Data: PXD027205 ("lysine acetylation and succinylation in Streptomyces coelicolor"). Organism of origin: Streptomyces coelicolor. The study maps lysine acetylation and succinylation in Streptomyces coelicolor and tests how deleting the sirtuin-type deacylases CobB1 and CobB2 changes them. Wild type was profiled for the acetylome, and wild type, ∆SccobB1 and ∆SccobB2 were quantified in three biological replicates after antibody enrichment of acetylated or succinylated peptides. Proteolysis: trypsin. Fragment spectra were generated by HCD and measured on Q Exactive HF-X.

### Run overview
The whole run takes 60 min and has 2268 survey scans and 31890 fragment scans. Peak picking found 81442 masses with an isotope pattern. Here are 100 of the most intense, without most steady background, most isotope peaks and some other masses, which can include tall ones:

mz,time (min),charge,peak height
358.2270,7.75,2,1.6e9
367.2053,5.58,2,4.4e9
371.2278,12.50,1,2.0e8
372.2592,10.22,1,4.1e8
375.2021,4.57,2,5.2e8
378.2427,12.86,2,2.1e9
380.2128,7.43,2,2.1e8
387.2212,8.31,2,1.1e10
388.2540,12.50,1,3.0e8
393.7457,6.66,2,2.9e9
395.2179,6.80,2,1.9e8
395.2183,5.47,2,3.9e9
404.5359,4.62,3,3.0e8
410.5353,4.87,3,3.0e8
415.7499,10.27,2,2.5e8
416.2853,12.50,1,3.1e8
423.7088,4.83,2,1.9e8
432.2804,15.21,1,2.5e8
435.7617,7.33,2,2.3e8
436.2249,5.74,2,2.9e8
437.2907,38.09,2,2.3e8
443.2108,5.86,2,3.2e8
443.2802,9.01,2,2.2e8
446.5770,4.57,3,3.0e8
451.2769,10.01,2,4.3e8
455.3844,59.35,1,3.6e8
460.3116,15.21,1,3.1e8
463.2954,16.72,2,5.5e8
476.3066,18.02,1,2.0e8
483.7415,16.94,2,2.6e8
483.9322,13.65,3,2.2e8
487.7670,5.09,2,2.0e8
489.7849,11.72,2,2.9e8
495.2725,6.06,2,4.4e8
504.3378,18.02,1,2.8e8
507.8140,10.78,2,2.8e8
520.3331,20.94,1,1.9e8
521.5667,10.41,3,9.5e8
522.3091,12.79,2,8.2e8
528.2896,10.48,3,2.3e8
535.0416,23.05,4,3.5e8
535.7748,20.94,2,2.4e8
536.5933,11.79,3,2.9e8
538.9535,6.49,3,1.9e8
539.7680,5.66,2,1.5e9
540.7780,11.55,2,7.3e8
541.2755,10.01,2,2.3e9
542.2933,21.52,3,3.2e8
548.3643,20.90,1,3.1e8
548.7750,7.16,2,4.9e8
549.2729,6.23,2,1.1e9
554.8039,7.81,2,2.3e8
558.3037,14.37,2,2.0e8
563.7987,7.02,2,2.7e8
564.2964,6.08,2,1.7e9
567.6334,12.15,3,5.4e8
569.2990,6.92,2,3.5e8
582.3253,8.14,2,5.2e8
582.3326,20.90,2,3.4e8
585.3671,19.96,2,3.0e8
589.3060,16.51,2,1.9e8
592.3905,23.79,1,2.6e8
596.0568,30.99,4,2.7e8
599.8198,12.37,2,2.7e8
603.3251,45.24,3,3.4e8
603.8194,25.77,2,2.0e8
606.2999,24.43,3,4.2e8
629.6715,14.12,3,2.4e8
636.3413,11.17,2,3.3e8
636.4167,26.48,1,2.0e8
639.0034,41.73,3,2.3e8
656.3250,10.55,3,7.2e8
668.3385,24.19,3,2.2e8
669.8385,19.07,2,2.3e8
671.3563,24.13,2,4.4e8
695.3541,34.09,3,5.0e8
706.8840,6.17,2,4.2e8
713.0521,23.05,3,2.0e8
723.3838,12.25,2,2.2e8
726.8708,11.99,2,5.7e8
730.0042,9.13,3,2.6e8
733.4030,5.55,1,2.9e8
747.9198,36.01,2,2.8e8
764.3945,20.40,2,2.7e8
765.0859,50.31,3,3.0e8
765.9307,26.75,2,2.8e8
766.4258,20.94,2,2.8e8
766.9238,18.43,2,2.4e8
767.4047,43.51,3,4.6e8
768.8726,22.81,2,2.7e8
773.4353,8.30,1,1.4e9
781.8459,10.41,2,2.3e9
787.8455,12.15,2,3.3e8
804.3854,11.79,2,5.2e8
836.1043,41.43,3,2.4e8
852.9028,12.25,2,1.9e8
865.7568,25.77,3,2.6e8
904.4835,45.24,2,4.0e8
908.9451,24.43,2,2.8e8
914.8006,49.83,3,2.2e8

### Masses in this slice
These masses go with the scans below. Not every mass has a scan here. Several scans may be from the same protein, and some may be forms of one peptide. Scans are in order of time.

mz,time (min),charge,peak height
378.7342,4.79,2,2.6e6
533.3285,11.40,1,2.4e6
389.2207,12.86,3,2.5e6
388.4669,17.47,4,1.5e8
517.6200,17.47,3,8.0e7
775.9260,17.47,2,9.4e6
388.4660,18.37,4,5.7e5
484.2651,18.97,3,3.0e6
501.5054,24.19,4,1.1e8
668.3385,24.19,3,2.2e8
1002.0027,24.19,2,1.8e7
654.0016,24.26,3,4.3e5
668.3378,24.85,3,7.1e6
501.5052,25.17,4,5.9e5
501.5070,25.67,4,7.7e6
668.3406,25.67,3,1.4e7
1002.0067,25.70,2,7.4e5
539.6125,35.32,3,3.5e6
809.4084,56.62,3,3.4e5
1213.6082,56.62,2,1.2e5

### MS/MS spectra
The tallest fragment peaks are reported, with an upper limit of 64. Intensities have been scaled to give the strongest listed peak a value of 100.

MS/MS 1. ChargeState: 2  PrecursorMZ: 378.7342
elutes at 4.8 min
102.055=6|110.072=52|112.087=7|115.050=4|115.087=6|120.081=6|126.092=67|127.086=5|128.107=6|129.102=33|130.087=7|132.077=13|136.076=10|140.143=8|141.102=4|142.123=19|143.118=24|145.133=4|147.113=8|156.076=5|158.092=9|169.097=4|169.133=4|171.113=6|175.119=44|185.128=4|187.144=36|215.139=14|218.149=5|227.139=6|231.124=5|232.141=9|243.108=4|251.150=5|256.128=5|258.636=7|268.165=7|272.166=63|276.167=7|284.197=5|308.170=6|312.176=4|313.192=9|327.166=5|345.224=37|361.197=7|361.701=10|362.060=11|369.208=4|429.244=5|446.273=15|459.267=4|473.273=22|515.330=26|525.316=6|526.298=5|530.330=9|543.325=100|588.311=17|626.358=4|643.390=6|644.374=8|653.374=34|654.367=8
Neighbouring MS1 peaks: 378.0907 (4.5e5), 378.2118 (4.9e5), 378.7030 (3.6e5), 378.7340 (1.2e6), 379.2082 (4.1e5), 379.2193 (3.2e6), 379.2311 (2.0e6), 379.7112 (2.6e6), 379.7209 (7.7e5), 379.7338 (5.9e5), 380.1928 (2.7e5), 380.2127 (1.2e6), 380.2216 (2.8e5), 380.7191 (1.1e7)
Call: LK[+42.0106]PSAAK (very low)
Ions assigned: 126.092 is K(ac)-NH3 immonium, 129.102 is y1-H2O, 130.087 is y1-NH3, 143.118 is K(ac) immonium, 147.113 is y1, 218.149 is y2, 284.197 is b2, 313.192 is y6-H2O 2+, 473.273 is y5, 626.358 is y6-NH3

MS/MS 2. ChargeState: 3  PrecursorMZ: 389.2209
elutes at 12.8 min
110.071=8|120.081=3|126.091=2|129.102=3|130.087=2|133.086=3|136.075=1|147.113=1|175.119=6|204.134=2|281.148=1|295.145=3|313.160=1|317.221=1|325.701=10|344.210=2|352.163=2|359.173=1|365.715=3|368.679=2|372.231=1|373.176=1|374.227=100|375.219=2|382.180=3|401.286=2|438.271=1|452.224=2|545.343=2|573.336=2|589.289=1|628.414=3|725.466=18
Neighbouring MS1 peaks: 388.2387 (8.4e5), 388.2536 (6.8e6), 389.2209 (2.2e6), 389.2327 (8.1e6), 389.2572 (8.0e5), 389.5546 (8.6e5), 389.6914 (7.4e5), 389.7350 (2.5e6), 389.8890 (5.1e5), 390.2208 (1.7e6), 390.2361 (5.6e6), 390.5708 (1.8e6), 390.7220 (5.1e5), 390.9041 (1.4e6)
Call: HSNLHFIIGK (high)
Ions assigned: 110.071 is H immonium, 120.081 is F immonium, 129.102 is y1-H2O, 130.087 is y1-NH3, 147.113 is y1, 204.134 is y2, 295.145 is b5 2+, 317.221 is y3, 368.679 is b6 2+, 452.224 is b4, 589.289 is b5

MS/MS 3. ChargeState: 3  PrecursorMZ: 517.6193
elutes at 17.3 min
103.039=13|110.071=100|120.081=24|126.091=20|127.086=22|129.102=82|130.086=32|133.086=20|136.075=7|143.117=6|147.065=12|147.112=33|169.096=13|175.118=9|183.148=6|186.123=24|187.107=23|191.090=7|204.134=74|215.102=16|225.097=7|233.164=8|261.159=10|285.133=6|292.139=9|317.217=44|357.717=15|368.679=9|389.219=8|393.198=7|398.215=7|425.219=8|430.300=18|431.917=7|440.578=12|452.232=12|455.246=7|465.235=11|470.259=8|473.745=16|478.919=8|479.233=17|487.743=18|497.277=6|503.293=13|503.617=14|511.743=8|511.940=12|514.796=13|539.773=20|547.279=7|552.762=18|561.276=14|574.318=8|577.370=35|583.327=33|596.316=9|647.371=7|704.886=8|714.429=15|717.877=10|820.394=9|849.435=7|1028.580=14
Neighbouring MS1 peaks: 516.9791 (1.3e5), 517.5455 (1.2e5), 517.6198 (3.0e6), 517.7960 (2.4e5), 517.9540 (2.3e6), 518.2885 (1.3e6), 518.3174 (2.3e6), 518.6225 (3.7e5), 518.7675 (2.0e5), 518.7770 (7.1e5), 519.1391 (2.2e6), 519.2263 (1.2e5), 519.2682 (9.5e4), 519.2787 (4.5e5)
Compared with scan 2, this peptide measures about 385.20 Da heavier. The peaks in common include that scan's y1, y2 and y3. Moved by the same mass, divided by the ion's charge: scan 2's b5 2+ to 487.743 (b8 2+ here), b6 2+ to 561.276 (b9 2+ here).
Call: VDK[+43.0058]HSNLHFIIGK (moderate) or [+43.0058]-VDKHSNLHFIIGK (very low)
The fragments leave the site open.
Ions assigned for the leading candidate: 110.071 is H immonium, 120.081 is F immonium, 129.102 is y1-H2O, 130.086 is y1-NH3, 147.112 is y1, 186.123 is y2-H2O, 187.107 is a2, 204.134 is y2, 215.102 is b2, 225.097 is internal HS, 233.164 is internal FI-CO, 261.159 is internal FI, 285.133 is internal HF, 317.217 is y3, 357.717 is y6 2+, 389.219 is y10 3+, 398.215 is internal LHF, 430.300 is y4, 479.233 is b8-NH3 2+, 487.743 is b8 2+, 511.940 is precursor-NH3 3+, 514.796 is y9 2+, 552.762 is b9-NH3 2+, 561.276 is b9 2+, 574.318 is y10-H2O 2+, 577.370 is y5, 583.327 is y10 2+, 714.429 is y6, 717.877 is y12-NH3 2+, 820.394 is b7-NH3, 1028.580 is y9

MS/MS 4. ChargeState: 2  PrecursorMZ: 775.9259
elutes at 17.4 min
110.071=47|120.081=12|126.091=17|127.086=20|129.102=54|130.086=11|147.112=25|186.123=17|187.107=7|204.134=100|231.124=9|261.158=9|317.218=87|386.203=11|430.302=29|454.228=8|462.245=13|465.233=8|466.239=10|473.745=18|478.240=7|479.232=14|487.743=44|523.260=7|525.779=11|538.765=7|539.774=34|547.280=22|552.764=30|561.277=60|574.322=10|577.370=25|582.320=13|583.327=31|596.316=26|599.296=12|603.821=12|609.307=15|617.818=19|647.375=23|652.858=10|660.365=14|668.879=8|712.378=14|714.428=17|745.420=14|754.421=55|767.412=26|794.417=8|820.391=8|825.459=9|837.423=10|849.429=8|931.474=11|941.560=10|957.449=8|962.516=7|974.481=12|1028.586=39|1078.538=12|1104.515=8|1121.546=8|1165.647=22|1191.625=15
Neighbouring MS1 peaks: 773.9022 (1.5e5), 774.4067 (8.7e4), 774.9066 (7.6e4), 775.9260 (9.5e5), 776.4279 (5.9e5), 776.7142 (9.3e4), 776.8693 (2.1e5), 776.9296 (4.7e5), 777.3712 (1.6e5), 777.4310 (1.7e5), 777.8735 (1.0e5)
Against scan 2, this peptide measures about 385.20 Da heavier. Recurring here: scan 2's y1, y2 and y3. Moved by the same mass, divided by the ion's charge: that scan's b4 to 837.423 (b7 here), b5 to 974.481 (b8 here), b5 2+ to 487.743 (b8 2+ here), b6 2+ to 561.277 (b9 2+ here).
Call: VDK[+43.0058]HSNLHFIIGK (high)
Ions assigned: 110.071 is H immonium, 120.081 is F immonium, 129.102 is y1-H2O, 130.086 is y1-NH3, 147.112 is y1, 186.123 is y2-H2O, 187.107 is a2, 204.134 is y2, 261.158 is internal FI, 317.218 is y3, 386.203 is b3, 430.302 is y4, 479.232 is b8-NH3 2+, 487.743 is b8 2+, 523.260 is b4, 552.764 is b9-NH3 2+, 561.277 is b9 2+, 574.322 is y10-H2O 2+, 577.370 is y5, 583.327 is y10 2+, 609.307 is b10-NH3 2+, 617.818 is b10 2+, 660.365 is y11-NH3 2+, 668.879 is y11 2+, 714.428 is y6, 767.412 is precursor-NH3 2+, 820.391 is b7-NH3, 837.423 is b7, 941.560 is y8, 957.449 is b8-NH3, 974.481 is b8, 1028.586 is y9, 1104.515 is b9-NH3, 1121.546 is b9, 1165.647 is y10

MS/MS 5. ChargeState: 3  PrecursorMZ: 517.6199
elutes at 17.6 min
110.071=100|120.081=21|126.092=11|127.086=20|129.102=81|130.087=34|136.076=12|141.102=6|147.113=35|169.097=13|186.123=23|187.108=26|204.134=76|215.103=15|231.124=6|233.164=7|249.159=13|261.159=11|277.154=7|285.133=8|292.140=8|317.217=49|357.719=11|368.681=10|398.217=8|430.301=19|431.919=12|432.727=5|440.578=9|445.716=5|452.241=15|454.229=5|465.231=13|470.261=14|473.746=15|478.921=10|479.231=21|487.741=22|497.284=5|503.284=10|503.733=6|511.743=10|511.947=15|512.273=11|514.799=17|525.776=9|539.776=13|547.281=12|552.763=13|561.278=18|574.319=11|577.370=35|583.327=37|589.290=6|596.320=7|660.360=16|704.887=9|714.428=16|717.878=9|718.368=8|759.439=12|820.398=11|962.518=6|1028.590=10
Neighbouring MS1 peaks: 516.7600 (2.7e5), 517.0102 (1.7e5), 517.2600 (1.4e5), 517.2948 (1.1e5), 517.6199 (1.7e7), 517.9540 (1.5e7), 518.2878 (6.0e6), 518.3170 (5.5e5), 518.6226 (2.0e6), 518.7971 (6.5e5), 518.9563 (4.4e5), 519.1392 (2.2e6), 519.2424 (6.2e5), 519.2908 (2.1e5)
The same neutral mass as scan 4, in a different charge state and at about the same time. Recurring here: that scan's y1, y2, y3, y4, y5, y6, y9 and y10 2+.
Call: VDK[+43.0058]HSNLHFIIGK (high)
Ions assigned: 110.071 is H immonium, 120.081 is F immonium, 129.102 is y1-H2O, 130.087 is y1-NH3, 147.113 is y1, 186.123 is y2-H2O, 187.108 is a2, 204.134 is y2, 215.103 is b2, 233.164 is internal FI-CO, 261.159 is internal FI, 285.133 is internal HF, 317.217 is y3, 357.719 is y6 2+, 398.217 is internal LHF, 430.301 is y4, 479.231 is b8-NH3 2+, 487.741 is b8 2+, 511.947 is precursor-NH3 3+, 514.799 is y9 2+, 552.763 is b9-NH3 2+, 561.278 is b9 2+, 574.319 is y10-H2O 2+, 577.370 is y5, 583.327 is y10 2+, 660.360 is y11-NH3 2+, 714.428 is y6, 717.878 is y12-NH3 2+, 820.398 is b7-NH3, 1028.590 is y9

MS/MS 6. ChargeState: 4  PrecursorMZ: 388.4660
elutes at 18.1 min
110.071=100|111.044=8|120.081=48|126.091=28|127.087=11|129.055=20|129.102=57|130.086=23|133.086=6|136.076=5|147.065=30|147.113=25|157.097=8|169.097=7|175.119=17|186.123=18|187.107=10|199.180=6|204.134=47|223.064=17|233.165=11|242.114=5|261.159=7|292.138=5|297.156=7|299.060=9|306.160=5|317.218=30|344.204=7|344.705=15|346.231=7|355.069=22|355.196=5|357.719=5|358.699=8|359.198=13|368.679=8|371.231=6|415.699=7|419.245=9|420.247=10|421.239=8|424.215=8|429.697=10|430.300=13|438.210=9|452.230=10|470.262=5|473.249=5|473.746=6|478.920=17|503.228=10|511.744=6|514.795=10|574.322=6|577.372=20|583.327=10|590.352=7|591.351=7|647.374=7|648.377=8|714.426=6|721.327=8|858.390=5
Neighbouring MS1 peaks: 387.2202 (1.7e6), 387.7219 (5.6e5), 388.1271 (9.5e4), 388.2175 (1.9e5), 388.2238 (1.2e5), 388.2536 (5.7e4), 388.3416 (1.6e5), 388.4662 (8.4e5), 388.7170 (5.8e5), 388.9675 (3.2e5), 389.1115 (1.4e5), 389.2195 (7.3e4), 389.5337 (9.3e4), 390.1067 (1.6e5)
Same neutral mass and time as scan 4, whose y2, y3, y4, y5, y6 and y10 2+ recur. So this is probably the same peptide, though this scan can't settle it alone.
Call: none found

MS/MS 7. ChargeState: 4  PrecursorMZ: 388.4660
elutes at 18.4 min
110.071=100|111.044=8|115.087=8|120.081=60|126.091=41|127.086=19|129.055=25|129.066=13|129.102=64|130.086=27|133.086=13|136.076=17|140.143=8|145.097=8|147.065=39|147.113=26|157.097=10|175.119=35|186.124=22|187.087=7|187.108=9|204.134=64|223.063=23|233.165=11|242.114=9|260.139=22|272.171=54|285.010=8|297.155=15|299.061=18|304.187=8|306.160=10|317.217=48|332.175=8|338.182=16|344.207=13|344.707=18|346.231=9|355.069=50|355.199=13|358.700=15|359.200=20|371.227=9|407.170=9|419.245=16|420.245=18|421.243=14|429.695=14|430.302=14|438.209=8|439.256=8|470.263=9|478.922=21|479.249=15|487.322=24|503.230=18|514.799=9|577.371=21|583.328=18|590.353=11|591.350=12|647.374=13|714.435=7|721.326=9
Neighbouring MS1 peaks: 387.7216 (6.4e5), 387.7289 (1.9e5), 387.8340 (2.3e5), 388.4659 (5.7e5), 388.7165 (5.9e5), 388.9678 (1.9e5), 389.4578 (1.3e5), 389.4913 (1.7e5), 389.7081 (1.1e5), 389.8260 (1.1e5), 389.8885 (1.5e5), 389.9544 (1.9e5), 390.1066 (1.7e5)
The same neutral mass as scan 4, at another charge. Recurring here: scan 4's y1, y2, y3, y4, y5, y6 and y10 2+.
Call: VDK[+43.0058]HSNLHFIIGK (moderate) or [+43.0058]-VDKHSNLHFIIGK (very low)
The fragments leave the site open.
Ions assigned for the leading candidate: 110.071 is H immonium, 120.081 is F immonium, 129.102 is y1-H2O, 130.086 is y1-NH3, 147.113 is y1, 186.124 is y2-H2O, 187.108 is a2, 204.134 is y2, 242.114 is b6 3+, 317.217 is y3, 430.302 is y4, 514.799 is y9 2+, 577.371 is y5, 583.328 is y10 2+, 714.435 is y6

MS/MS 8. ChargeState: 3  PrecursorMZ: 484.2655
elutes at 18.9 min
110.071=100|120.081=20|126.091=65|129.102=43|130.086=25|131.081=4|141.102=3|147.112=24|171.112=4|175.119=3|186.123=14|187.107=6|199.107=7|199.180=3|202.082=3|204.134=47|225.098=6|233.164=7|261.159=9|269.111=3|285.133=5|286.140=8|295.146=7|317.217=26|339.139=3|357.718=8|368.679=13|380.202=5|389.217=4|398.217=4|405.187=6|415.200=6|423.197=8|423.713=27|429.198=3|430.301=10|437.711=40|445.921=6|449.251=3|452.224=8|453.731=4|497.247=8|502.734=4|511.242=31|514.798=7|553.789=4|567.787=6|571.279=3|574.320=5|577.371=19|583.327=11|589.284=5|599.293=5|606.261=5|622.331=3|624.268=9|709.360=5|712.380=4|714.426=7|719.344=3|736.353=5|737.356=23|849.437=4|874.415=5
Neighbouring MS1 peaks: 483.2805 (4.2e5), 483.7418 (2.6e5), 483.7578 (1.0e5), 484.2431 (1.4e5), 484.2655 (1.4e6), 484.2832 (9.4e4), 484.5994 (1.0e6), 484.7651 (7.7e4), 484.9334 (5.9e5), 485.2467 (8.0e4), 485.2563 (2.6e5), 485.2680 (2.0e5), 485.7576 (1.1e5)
Against scan 2, the neutral mass is about 285.13 Da heavier. Recurring here: scan 2's y1, y2 and y3. Moved by the same mass, divided by the ion's charge: that scan's b4 to 737.356 (b6 here), b5 to 874.415 (b7 here), b5 2+ to 437.711 (b7 2+ here), b6 2+ to 511.242 (b8 2+ here).
Call: DK[+42.0106]HSNLHFIIGK (very high)
Ions assigned: 110.071 is H immonium, 120.081 is F immonium, 126.091 is K(ac)-NH3 immonium, 129.102 is y1-H2O, 130.086 is y1-NH3, 147.112 is y1, 171.112 is internal IG, 186.123 is y2-H2O, 187.107 is y2-NH3, 202.082 is internal SN, 204.134 is y2, 225.098 is internal HS, 233.164 is internal FI-CO, 261.159 is internal FI, 269.111 is b2-NH3, 285.133 is internal HF, 286.140 is b2, 317.217 is y3, 339.139 is internal HSN, 357.718 is y6 2+, 389.217 is y10 3+, 398.217 is internal LHF, 405.187 is b3-H2O, 423.197 is b3, 429.198 is b7-NH3 2+, 430.301 is y4, 437.711 is b7 2+, 445.921 is y11 3+, 452.224 is internal HSNL, 502.734 is b8-NH3 2+, 511.242 is b8 2+, 514.798 is y9 2+, 567.787 is b9 2+, 574.320 is y10-H2O 2+, 577.371 is y5, 583.327 is y10 2+, 606.261 is b5-H2O, 624.268 is b5, 709.360 is a6, 714.426 is y6, 719.344 is b6-H2O, 737.356 is b6, 874.415 is b7

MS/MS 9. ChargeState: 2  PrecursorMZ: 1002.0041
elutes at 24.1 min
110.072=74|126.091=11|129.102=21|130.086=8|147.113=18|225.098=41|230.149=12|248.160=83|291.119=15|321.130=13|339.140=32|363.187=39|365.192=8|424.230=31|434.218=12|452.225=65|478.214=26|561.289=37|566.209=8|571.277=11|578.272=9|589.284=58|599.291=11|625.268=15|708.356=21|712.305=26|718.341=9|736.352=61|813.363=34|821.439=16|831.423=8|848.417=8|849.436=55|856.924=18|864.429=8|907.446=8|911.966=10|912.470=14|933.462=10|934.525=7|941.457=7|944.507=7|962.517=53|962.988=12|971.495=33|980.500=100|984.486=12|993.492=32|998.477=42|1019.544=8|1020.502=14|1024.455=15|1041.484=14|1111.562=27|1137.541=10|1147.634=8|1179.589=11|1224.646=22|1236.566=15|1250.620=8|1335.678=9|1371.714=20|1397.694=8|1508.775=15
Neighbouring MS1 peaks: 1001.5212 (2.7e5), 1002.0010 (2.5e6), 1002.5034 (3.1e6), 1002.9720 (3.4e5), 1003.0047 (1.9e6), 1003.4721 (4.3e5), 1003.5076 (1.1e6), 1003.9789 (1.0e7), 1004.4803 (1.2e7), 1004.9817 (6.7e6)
Against scan 2, the neutral mass is about 837.35 Da heavier. Shared peaks include scan 2's b4, b5 and y1. Shifted by that mass: that scan's y2 to 1041.484 (y9 here).
Call: HSNLHFIIGK[+43.0058]TSFDDTK (high)
Ions assigned: 110.072 is H immonium, 129.102 is y1-H2O, 130.086 is y1-NH3, 147.113 is y1, 225.098 is b2, 230.149 is y2-H2O, 248.160 is y2, 321.130 is b3-H2O, 339.140 is b3, 363.187 is y3, 365.192 is internal NLH, 424.230 is a4, 434.218 is b4-H2O, 452.225 is b4, 478.214 is y4, 561.289 is a5, 571.277 is b5-H2O, 589.284 is b5, 708.356 is a6, 718.341 is b6-H2O, 736.352 is b6, 813.363 is y7, 821.439 is a7, 831.423 is b7-H2O, 849.436 is b7, 934.525 is a8, 944.507 is b8-H2O, 962.517 is b8, 993.492 is precursor-NH3 2+, 1019.544 is b9, 1024.455 is y9-NH3, 1041.484 is y9, 1137.541 is y10-NH3, 1250.620 is y11-NH3, 1397.694 is y12-NH3, 1508.775 is b13-NH3

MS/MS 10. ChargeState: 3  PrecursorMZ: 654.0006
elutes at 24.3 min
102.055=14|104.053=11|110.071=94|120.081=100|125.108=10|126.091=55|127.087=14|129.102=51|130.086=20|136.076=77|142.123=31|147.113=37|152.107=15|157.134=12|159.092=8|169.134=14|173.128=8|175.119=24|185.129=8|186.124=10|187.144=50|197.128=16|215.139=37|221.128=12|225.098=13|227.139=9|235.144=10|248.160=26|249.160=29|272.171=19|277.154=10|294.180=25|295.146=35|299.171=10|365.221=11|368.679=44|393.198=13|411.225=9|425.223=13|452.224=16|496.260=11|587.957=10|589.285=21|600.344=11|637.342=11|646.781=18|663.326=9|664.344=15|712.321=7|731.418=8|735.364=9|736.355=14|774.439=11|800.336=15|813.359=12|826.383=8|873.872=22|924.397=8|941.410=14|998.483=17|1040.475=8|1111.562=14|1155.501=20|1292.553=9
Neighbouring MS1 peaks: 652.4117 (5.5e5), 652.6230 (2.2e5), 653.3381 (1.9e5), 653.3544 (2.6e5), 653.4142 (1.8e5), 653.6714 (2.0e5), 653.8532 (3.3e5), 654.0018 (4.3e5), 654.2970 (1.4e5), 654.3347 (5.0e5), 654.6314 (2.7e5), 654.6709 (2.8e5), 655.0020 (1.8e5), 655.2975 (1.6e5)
Compared with scan 9, this peptide measures about 43.01 Da lighter. The peaks in common include that scan's b2, b4, b5, b6, y1, y2 and y7. Moved by the same mass: that scan's y9 to 998.483.
Call: HSNLHFIIGKTSFDDTK (very high)
Ions assigned: 110.071 is H immonium, 120.081 is F immonium, 129.102 is y1-H2O, 130.086 is y1-NH3, 147.113 is y1, 225.098 is b2, 248.160 is y2, 295.146 is b5 2+, 368.679 is b6 2+, 425.223 is b7 2+, 452.224 is b4, 589.285 is b5, 712.321 is y6, 736.355 is b6, 813.359 is y7, 998.483 is y9, 1111.562 is y10

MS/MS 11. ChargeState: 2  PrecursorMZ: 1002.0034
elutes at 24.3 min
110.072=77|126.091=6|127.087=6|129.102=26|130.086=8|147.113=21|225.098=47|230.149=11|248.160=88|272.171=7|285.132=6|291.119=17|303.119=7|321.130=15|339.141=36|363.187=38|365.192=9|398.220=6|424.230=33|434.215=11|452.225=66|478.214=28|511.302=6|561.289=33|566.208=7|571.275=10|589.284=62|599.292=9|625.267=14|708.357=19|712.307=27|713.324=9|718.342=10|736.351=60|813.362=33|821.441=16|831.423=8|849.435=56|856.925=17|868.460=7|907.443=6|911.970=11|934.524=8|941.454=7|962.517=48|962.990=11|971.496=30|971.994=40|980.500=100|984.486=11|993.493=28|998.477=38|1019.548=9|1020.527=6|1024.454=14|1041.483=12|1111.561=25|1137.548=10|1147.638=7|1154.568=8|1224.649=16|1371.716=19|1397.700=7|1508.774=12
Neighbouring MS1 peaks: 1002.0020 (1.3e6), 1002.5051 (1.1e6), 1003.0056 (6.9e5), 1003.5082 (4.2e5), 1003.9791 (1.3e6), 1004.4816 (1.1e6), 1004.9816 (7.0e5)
Same precursor as scan 9 and at about the same time. Shared peaks include scan 9's b8, b9, y1, y2, y3, y4, y7 and y9.
Call: HSNLHFIIGK[+43.0058]TSFDDTK (high)
Ions assigned: 110.072 is H immonium, 129.102 is y1-H2O, 130.086 is y1-NH3, 147.113 is y1, 225.098 is b2, 230.149 is y2-H2O, 248.160 is y2, 285.132 is internal HF, 321.130 is b3-H2O, 339.141 is b3, 363.187 is y3, 365.192 is internal NLH, 398.220 is internal LHF, 424.230 is a4, 434.215 is b4-H2O, 452.225 is b4, 478.214 is y4, 511.302 is internal LHFI, 561.289 is a5, 571.275 is b5-H2O, 589.284 is b5, 708.357 is a6, 712.307 is y6, 718.342 is b6-H2O, 736.351 is b6, 813.362 is y7, 821.441 is a7, 831.423 is b7-H2O, 849.435 is b7, 934.524 is a8, 962.517 is b8, 993.493 is precursor-NH3 2+, 1019.548 is b9, 1024.454 is y9-NH3, 1041.483 is y9, 1137.548 is y10-NH3, 1154.568 is y10, 1397.700 is y12-NH3, 1508.774 is b13-NH3

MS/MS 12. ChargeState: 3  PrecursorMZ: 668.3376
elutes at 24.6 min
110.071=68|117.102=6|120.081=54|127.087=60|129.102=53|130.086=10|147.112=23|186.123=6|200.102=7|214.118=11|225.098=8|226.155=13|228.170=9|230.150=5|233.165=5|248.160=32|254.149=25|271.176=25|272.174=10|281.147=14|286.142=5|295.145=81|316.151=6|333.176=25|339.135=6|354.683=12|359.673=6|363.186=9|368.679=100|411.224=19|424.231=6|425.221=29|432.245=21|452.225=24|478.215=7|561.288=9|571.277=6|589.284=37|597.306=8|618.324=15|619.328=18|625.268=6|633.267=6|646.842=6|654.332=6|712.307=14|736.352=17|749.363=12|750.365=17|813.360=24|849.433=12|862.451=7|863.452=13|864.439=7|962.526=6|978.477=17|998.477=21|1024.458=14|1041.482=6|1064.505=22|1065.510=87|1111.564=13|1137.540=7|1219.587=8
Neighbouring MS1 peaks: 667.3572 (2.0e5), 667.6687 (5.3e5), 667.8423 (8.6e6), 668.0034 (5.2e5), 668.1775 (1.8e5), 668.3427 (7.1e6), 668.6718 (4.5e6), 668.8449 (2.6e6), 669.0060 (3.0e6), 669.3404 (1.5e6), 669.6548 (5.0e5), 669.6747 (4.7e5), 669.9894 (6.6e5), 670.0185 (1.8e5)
Call: HSNLHFIIGK[+42.0106]TSFDDTK with an M+1 precursor (very high)
Ions assigned: 110.071 is H immonium, 120.081 is F immonium, 129.102 is y1-H2O, 130.086 is y1-NH3, 147.112 is y1, 225.098 is b2, 230.150 is y2-H2O, 248.160 is y2, 286.142 is b5-H2O 2+, 295.145 is b5 2+, 359.673 is b6-H2O 2+, 363.186 is y3, 368.679 is b6 2+, 424.231 is a4, 425.221 is b7 2+, 452.225 is b4, 478.215 is y4, 561.288 is a5, 571.277 is b5-H2O, 589.284 is b5, 712.307 is y6, 736.352 is b6, 813.360 is y7, 849.433 is b7, 962.526 is b8

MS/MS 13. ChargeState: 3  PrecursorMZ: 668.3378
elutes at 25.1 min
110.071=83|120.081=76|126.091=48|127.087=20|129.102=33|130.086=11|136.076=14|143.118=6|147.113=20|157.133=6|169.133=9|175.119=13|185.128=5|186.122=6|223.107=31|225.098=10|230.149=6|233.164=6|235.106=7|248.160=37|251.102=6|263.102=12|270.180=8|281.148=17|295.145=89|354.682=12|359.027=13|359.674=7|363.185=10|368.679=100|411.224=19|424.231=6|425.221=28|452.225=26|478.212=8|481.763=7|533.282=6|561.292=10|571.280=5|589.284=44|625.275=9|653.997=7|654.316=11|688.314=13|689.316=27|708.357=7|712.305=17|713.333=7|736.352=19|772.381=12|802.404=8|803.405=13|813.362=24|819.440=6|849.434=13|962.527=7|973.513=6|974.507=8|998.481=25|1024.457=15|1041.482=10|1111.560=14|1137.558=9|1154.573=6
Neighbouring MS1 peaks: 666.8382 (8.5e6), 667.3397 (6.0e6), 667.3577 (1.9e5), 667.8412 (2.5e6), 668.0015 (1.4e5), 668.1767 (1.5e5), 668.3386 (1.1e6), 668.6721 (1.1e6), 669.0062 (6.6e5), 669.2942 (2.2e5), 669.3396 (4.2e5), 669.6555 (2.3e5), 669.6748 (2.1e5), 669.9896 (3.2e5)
The same neutral mass as scan 11, at another charge. Shared peaks include that scan's y1, y2, y3, y4, y6, y7, y9 and y10.
Call: HSNLHFIIGK[+43.0058]TSFDDTK (high)
Ions assigned: 110.071 is H immonium, 120.081 is F immonium, 129.102 is y1-H2O, 130.086 is y1-NH3, 147.113 is y1, 225.098 is b2, 230.149 is y2-H2O, 235.106 is internal SF, 248.160 is y2, 263.102 is internal FD, 295.145 is b5 2+, 359.674 is b6-H2O 2+, 363.185 is y3, 368.679 is b6 2+, 424.231 is a4, 425.221 is b7 2+, 452.225 is b4, 478.212 is y4, 481.763 is b8 2+, 561.292 is a5, 589.284 is b5, 625.275 is y5, 708.357 is a6, 712.305 is y6, 736.352 is b6, 813.362 is y7, 849.434 is b7, 962.527 is b8, 1024.457 is y9-NH3, 1041.482 is y9, 1154.573 is y10

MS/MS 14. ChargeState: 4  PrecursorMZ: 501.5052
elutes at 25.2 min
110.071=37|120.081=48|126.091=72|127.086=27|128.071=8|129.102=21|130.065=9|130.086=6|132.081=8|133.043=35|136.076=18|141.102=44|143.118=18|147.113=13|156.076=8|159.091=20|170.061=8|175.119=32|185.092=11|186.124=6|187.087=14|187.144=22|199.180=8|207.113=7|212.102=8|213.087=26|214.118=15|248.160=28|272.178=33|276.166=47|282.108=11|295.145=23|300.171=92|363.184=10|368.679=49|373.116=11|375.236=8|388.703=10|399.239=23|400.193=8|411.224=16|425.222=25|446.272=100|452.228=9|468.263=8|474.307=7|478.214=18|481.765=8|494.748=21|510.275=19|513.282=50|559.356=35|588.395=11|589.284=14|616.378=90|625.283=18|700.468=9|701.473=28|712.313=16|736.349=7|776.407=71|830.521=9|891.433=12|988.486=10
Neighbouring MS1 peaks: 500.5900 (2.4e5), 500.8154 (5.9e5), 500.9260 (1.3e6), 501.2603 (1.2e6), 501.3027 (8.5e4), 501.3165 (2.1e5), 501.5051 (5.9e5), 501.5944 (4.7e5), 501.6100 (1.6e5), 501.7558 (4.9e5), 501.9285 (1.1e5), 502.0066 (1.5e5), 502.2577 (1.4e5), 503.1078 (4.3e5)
Call: HSNLHFIIGK[+42.0106]TSFDDTK with an M+1 precursor (very high)
Ions assigned: 110.071 is H immonium, 120.081 is F immonium, 126.091 is K(ac)-NH3 immonium, 129.102 is y1-H2O, 130.086 is y1-NH3, 143.118 is K(ac) immonium, 147.113 is y1, 248.160 is y2, 295.145 is b5 2+, 363.184 is y3, 368.679 is b6 2+, 425.222 is b7 2+, 452.228 is b4, 478.214 is y4, 481.765 is b8 2+, 510.275 is b9 2+, 589.284 is b5, 625.283 is y5, 712.313 is y6, 736.349 is b6

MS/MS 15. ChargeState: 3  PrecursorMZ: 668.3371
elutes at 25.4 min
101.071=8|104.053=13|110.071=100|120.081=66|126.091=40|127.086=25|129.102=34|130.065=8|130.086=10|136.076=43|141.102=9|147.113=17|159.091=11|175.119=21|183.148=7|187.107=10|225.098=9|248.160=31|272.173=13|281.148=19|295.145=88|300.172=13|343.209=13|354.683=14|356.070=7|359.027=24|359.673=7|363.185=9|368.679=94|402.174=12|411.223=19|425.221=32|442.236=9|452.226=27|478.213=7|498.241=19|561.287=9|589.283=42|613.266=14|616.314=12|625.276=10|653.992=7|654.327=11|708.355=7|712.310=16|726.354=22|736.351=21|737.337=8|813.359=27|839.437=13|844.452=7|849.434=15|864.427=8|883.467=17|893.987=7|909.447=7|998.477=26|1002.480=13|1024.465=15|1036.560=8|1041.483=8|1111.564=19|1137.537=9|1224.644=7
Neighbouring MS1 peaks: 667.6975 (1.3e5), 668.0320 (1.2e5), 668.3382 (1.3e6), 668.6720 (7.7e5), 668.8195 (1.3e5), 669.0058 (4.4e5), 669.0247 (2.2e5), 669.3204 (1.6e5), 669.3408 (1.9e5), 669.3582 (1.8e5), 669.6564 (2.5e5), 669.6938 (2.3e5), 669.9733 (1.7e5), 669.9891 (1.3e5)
Same precursor as scan 13 and at about the same time. Recurring here: that scan's y1, y2, y3, y4, y5, y6, y7 and y9.
Call: HSNLHFIIGK[+43.0058]TSFDDTK (high)
Ions assigned: 110.071 is H immonium, 120.081 is F immonium, 129.102 is y1-H2O, 130.086 is y1-NH3, 147.113 is y1, 225.098 is b2, 248.160 is y2, 295.145 is b5 2+, 359.673 is b6-H2O 2+, 363.185 is y3, 368.679 is b6 2+, 425.221 is b7 2+, 452.226 is b4, 478.213 is y4, 561.287 is a5, 589.283 is b5, 625.276 is y5, 708.355 is a6, 712.310 is y6, 736.351 is b6, 813.359 is y7, 849.434 is b7, 1024.465 is y9-NH3, 1041.483 is y9, 1137.537 is y10-NH3

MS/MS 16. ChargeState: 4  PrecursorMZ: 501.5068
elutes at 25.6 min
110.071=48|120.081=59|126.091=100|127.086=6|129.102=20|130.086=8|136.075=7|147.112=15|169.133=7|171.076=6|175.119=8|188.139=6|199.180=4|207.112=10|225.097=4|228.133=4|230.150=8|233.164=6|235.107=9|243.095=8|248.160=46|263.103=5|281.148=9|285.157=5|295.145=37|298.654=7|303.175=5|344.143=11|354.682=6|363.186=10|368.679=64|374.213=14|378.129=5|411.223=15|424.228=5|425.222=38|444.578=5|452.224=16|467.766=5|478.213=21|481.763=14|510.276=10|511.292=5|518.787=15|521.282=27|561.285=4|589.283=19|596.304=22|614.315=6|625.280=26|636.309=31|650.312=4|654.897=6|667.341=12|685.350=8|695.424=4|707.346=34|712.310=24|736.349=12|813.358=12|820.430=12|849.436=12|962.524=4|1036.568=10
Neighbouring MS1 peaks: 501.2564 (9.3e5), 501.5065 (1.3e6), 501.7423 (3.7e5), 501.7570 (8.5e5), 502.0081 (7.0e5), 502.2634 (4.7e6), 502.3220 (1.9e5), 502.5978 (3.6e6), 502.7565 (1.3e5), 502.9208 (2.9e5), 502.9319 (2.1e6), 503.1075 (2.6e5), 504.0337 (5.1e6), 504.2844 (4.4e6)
Call: HSNLHFIIGK[+42.0106]TSFDDTK with an M+1 precursor (very high)
Ions assigned: 110.071 is H immonium, 120.081 is F immonium, 126.091 is K(ac)-NH3 immonium, 129.102 is y1-H2O, 130.086 is y1-NH3, 147.112 is y1, 207.112 is internal SF-CO, 225.097 is b2, 228.133 is internal NL, 230.150 is y2-H2O, 235.107 is internal SF, 248.160 is y2, 263.103 is internal FD, 295.145 is b5 2+, 363.186 is y3, 368.679 is b6 2+, 378.129 is internal FDD, 424.228 is a4, 425.222 is b7 2+, 452.224 is b4, 478.213 is y4, 481.763 is b8 2+, 510.276 is b9 2+, 561.285 is a5, 589.283 is b5, 625.280 is y5, 712.310 is y6, 736.349 is b6, 813.358 is y7, 849.436 is b7, 962.524 is b8

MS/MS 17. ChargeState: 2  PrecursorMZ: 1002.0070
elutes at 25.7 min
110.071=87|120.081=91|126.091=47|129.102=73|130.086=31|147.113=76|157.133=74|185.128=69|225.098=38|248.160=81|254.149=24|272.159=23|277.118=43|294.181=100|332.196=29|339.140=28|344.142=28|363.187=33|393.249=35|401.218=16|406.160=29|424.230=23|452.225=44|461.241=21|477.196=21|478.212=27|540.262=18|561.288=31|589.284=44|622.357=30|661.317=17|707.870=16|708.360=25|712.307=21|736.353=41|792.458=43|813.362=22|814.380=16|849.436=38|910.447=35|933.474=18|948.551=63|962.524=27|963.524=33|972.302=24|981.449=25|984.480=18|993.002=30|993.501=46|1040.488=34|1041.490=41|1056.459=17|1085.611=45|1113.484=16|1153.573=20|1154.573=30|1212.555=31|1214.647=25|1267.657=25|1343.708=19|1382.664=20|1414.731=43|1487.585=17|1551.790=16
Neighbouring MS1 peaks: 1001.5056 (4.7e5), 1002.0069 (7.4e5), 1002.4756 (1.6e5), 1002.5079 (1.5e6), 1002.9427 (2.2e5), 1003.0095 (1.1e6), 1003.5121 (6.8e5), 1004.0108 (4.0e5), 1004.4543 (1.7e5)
Call: HSNLHFIIGK[+42.0106]TSFDDTK with an M+1 precursor (very high)
Ions assigned: 110.071 is H immonium, 120.081 is F immonium, 126.091 is K(ac)-NH3 immonium, 129.102 is y1-H2O, 130.086 is y1-NH3, 147.113 is y1, 225.098 is b2, 248.160 is y2, 339.140 is b3, 363.187 is y3, 424.230 is a4, 452.225 is b4, 478.212 is y4, 561.288 is a5, 589.284 is b5, 708.360 is a6, 712.307 is y6, 736.353 is b6, 813.362 is y7, 849.436 is b7, 962.524 is b8, 963.524 is b8 iso1, 1040.488 is y9, 1041.490 is y9 iso1, 1153.573 is y10, 1154.573 is y10 iso1

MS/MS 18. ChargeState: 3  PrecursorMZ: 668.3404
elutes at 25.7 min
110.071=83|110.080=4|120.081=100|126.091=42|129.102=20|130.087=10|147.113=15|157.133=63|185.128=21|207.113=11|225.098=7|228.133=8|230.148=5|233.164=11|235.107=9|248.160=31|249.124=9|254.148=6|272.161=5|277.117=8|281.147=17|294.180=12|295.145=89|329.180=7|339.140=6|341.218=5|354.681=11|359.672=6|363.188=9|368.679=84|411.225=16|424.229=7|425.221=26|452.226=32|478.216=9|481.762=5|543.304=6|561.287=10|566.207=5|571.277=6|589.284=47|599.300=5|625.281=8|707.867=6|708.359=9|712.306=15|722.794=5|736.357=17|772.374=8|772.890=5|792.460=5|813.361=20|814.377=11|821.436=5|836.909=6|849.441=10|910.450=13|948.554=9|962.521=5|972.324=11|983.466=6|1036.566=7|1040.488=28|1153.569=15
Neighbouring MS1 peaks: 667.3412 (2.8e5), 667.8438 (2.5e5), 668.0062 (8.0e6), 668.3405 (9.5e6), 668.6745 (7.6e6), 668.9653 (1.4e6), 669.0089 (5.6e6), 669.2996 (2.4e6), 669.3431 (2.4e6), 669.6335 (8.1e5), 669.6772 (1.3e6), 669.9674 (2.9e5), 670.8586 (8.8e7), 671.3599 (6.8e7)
Call: HSNLHFIIGK[+42.0106]TSFDDTK with an M+1 precursor (very high)
Ions assigned: 110.071 is H immonium, 120.081 is F immonium, 126.091 is K(ac)-NH3 immonium, 129.102 is y1-H2O, 130.087 is y1-NH3, 147.113 is y1, 207.113 is internal SF-CO, 225.098 is b2, 228.133 is internal NL, 230.148 is y2-H2O, 235.107 is internal SF, 248.160 is y2, 254.148 is internal K[+42.0106]T-H2O, 272.161 is internal K[+42.0106]T, 295.145 is b5 2+, 329.180 is internal GK[+42.0106]T, 339.140 is b3, 341.218 is internal IGK[+42.0106], 359.672 is b6-H2O 2+, 363.188 is y3, 368.679 is b6 2+, 424.229 is a4, 425.221 is b7 2+, 452.226 is b4, 478.216 is y4, 481.762 is b8 2+, 561.287 is a5, 571.277 is b5-H2O, 589.284 is b5, 625.281 is y5, 708.359 is a6, 712.306 is y6, 736.357 is b6, 813.361 is y7, 821.436 is a7, 849.441 is b7, 962.521 is b8, 983.466 is y8, 1040.488 is y9, 1153.569 is y10

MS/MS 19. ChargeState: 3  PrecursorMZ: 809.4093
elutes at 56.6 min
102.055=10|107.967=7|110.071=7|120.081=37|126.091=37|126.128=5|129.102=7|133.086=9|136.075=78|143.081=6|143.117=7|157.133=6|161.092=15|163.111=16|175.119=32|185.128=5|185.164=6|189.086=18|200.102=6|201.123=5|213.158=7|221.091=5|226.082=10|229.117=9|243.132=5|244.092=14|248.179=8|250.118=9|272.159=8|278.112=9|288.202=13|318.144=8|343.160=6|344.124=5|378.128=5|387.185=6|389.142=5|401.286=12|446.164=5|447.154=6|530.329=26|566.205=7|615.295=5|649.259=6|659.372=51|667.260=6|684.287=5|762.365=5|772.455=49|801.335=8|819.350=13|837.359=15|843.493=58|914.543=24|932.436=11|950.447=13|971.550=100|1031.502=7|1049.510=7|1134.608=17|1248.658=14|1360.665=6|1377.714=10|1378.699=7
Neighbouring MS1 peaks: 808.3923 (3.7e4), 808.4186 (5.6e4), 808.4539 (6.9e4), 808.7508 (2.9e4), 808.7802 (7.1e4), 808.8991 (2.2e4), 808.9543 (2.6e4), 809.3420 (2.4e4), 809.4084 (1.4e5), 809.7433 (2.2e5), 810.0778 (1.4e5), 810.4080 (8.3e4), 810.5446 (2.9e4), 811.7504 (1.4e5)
Call: TSFDDTK[+42.0106]LVENYGAALEEILR (very high)
Ions assigned: 102.055 is E immonium, 120.081 is F immonium, 126.091 is K(ac)-NH3 immonium, 136.075 is Y immonium, 143.081 is internal AA, 143.117 is K(ac) immonium, 157.133 is internal AL-CO, 161.092 is a2, 175.119 is y1, 185.128 is internal AL, 185.164 is internal LV-CO, 189.086 is b2, 200.102 is internal GAA, 201.123 is internal VE-CO, 213.158 is internal LV, 221.091 is internal YG, 226.082 is internal EN-H2O, 229.117 is internal VE, 243.132 is internal LE, 244.092 is internal EN, 250.118 is internal NY-CO, 272.159 is internal TK[+42.0106], 278.112 is internal NY, 288.202 is y2, 318.144 is b3-H2O, 343.160 is internal VEN, 378.128 is internal FDD, 387.185 is internal DTK[+42.0106], 401.286 is y3, 530.329 is y4, 566.205 is b5, 659.372 is y5, 667.260 is b6, 772.455 is y6, 819.350 is b7-H2O, 837.359 is b7, 843.493 is y7, 932.436 is b8-H2O, 950.447 is b8, 971.550 is y9, 1031.502 is b9-H2O, 1049.510 is b9, 1134.608 is y10, 1248.658 is y11, 1360.665 is y12-NH3, 1377.714 is y12

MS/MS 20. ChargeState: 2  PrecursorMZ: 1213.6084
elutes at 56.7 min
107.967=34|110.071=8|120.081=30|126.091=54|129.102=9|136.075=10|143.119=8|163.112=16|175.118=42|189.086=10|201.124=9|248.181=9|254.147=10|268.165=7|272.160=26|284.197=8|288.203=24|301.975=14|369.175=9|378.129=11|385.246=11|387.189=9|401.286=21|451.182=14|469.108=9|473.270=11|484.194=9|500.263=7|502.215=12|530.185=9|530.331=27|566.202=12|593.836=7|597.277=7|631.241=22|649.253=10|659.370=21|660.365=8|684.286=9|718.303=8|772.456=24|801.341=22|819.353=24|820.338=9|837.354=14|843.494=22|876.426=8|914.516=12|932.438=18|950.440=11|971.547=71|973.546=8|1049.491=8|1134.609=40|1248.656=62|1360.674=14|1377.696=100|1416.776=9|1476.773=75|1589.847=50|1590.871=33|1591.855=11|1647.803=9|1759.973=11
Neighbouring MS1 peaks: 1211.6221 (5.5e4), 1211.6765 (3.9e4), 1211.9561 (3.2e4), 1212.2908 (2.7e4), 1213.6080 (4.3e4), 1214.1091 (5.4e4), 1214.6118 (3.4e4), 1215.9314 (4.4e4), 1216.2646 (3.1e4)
Same neutral mass as scan 19, at another charge and at about the same time. Recurring here: scan 19's y4, y5, y6, y7, y9, y10, y11 and y12.
Call: TSFDDTK[+42.0106]LVENYGAALEEILR (very high)
Ions assigned: 120.081 is F immonium, 126.091 is K(ac)-NH3 immonium, 136.075 is Y immonium, 143.119 is K(ac) immonium, 175.118 is y1, 189.086 is b2, 254.147 is internal TK[+42.0106]-H2O, 272.160 is internal TK[+42.0106], 284.197 is internal K[+42.0106]L, 288.203 is y2, 369.175 is internal DTK[+42.0106]-H2O, 378.129 is internal FDD, 385.246 is internal TK[+42.0106]L, 387.189 is internal DTK[+42.0106], 401.286 is y3, 451.182 is b4, 502.215 is internal DDTK[+42.0106], 530.331 is y4, 566.202 is b5, 659.370 is y5, 772.456 is y6, 819.353 is b7-H2O, 820.338 is b7-NH3, 837.354 is b7, 843.494 is y7, 914.516 is y8, 932.438 is b8-H2O, 950.440 is b8, 971.547 is y9, 1134.609 is y10, 1248.656 is y11, 1360.674 is y12-NH3, 1377.696 is y12, 1476.773 is y13, 1589.847 is y14, 1759.973 is y15

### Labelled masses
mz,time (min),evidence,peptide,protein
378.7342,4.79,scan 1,LK[+42.0106]PSAAK (only a guess),"rplA, if the peptide is right"
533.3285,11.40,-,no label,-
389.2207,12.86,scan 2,HSNLHFIIGK,rplA
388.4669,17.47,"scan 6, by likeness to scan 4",VDK[+43.0058]HSNLHFIIGK,rplA
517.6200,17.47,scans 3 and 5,VDK[+43.0058]HSNLHFIIGK,rplA
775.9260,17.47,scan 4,VDK[+43.0058]HSNLHFIIGK,rplA
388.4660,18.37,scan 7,VDK[+43.0058]HSNLHFIIGK (site uncertain),rplA
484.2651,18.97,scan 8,DK[+42.0106]HSNLHFIIGK,rplA
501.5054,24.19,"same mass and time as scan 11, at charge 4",HSNLHFIIGK[+43.0058]TSFDDTK,rplA
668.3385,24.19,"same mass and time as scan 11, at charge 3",HSNLHFIIGK[+43.0058]TSFDDTK,rplA
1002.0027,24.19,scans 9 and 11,HSNLHFIIGK[+43.0058]TSFDDTK,rplA
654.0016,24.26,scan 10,HSNLHFIIGKTSFDDTK,rplA
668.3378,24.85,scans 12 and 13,HSNLHFIIGK[+42.0106]TSFDDTK with an M+1 precursor,rplA
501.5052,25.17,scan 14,HSNLHFIIGK[+42.0106]TSFDDTK with an M+1 precursor,rplA
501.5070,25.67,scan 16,HSNLHFIIGK[+42.0106]TSFDDTK with an M+1 precursor,rplA
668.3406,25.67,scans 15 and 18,HSNLHFIIGK[+42.0106]TSFDDTK with an M+1 precursor,rplA
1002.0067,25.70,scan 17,HSNLHFIIGK[+42.0106]TSFDDTK with an M+1 precursor,rplA
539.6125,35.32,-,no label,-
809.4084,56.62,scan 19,TSFDDTK[+42.0106]LVENYGAALEEILR,rplA
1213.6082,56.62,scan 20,TSFDDTK[+42.0106]LVENYGAALEEILR,rplA

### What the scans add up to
- Scans 2, 3, 4, 5, 7, 8, 9, 10, 11, 12, 13, 14, 15, 16, 17, 18, 19 and 20: 5 peptides of Large ribosomal subunit protein uL1 (rplA, P48950). These scans cover residues 165-198 of its 241 residues. Scan 1 may belong here too.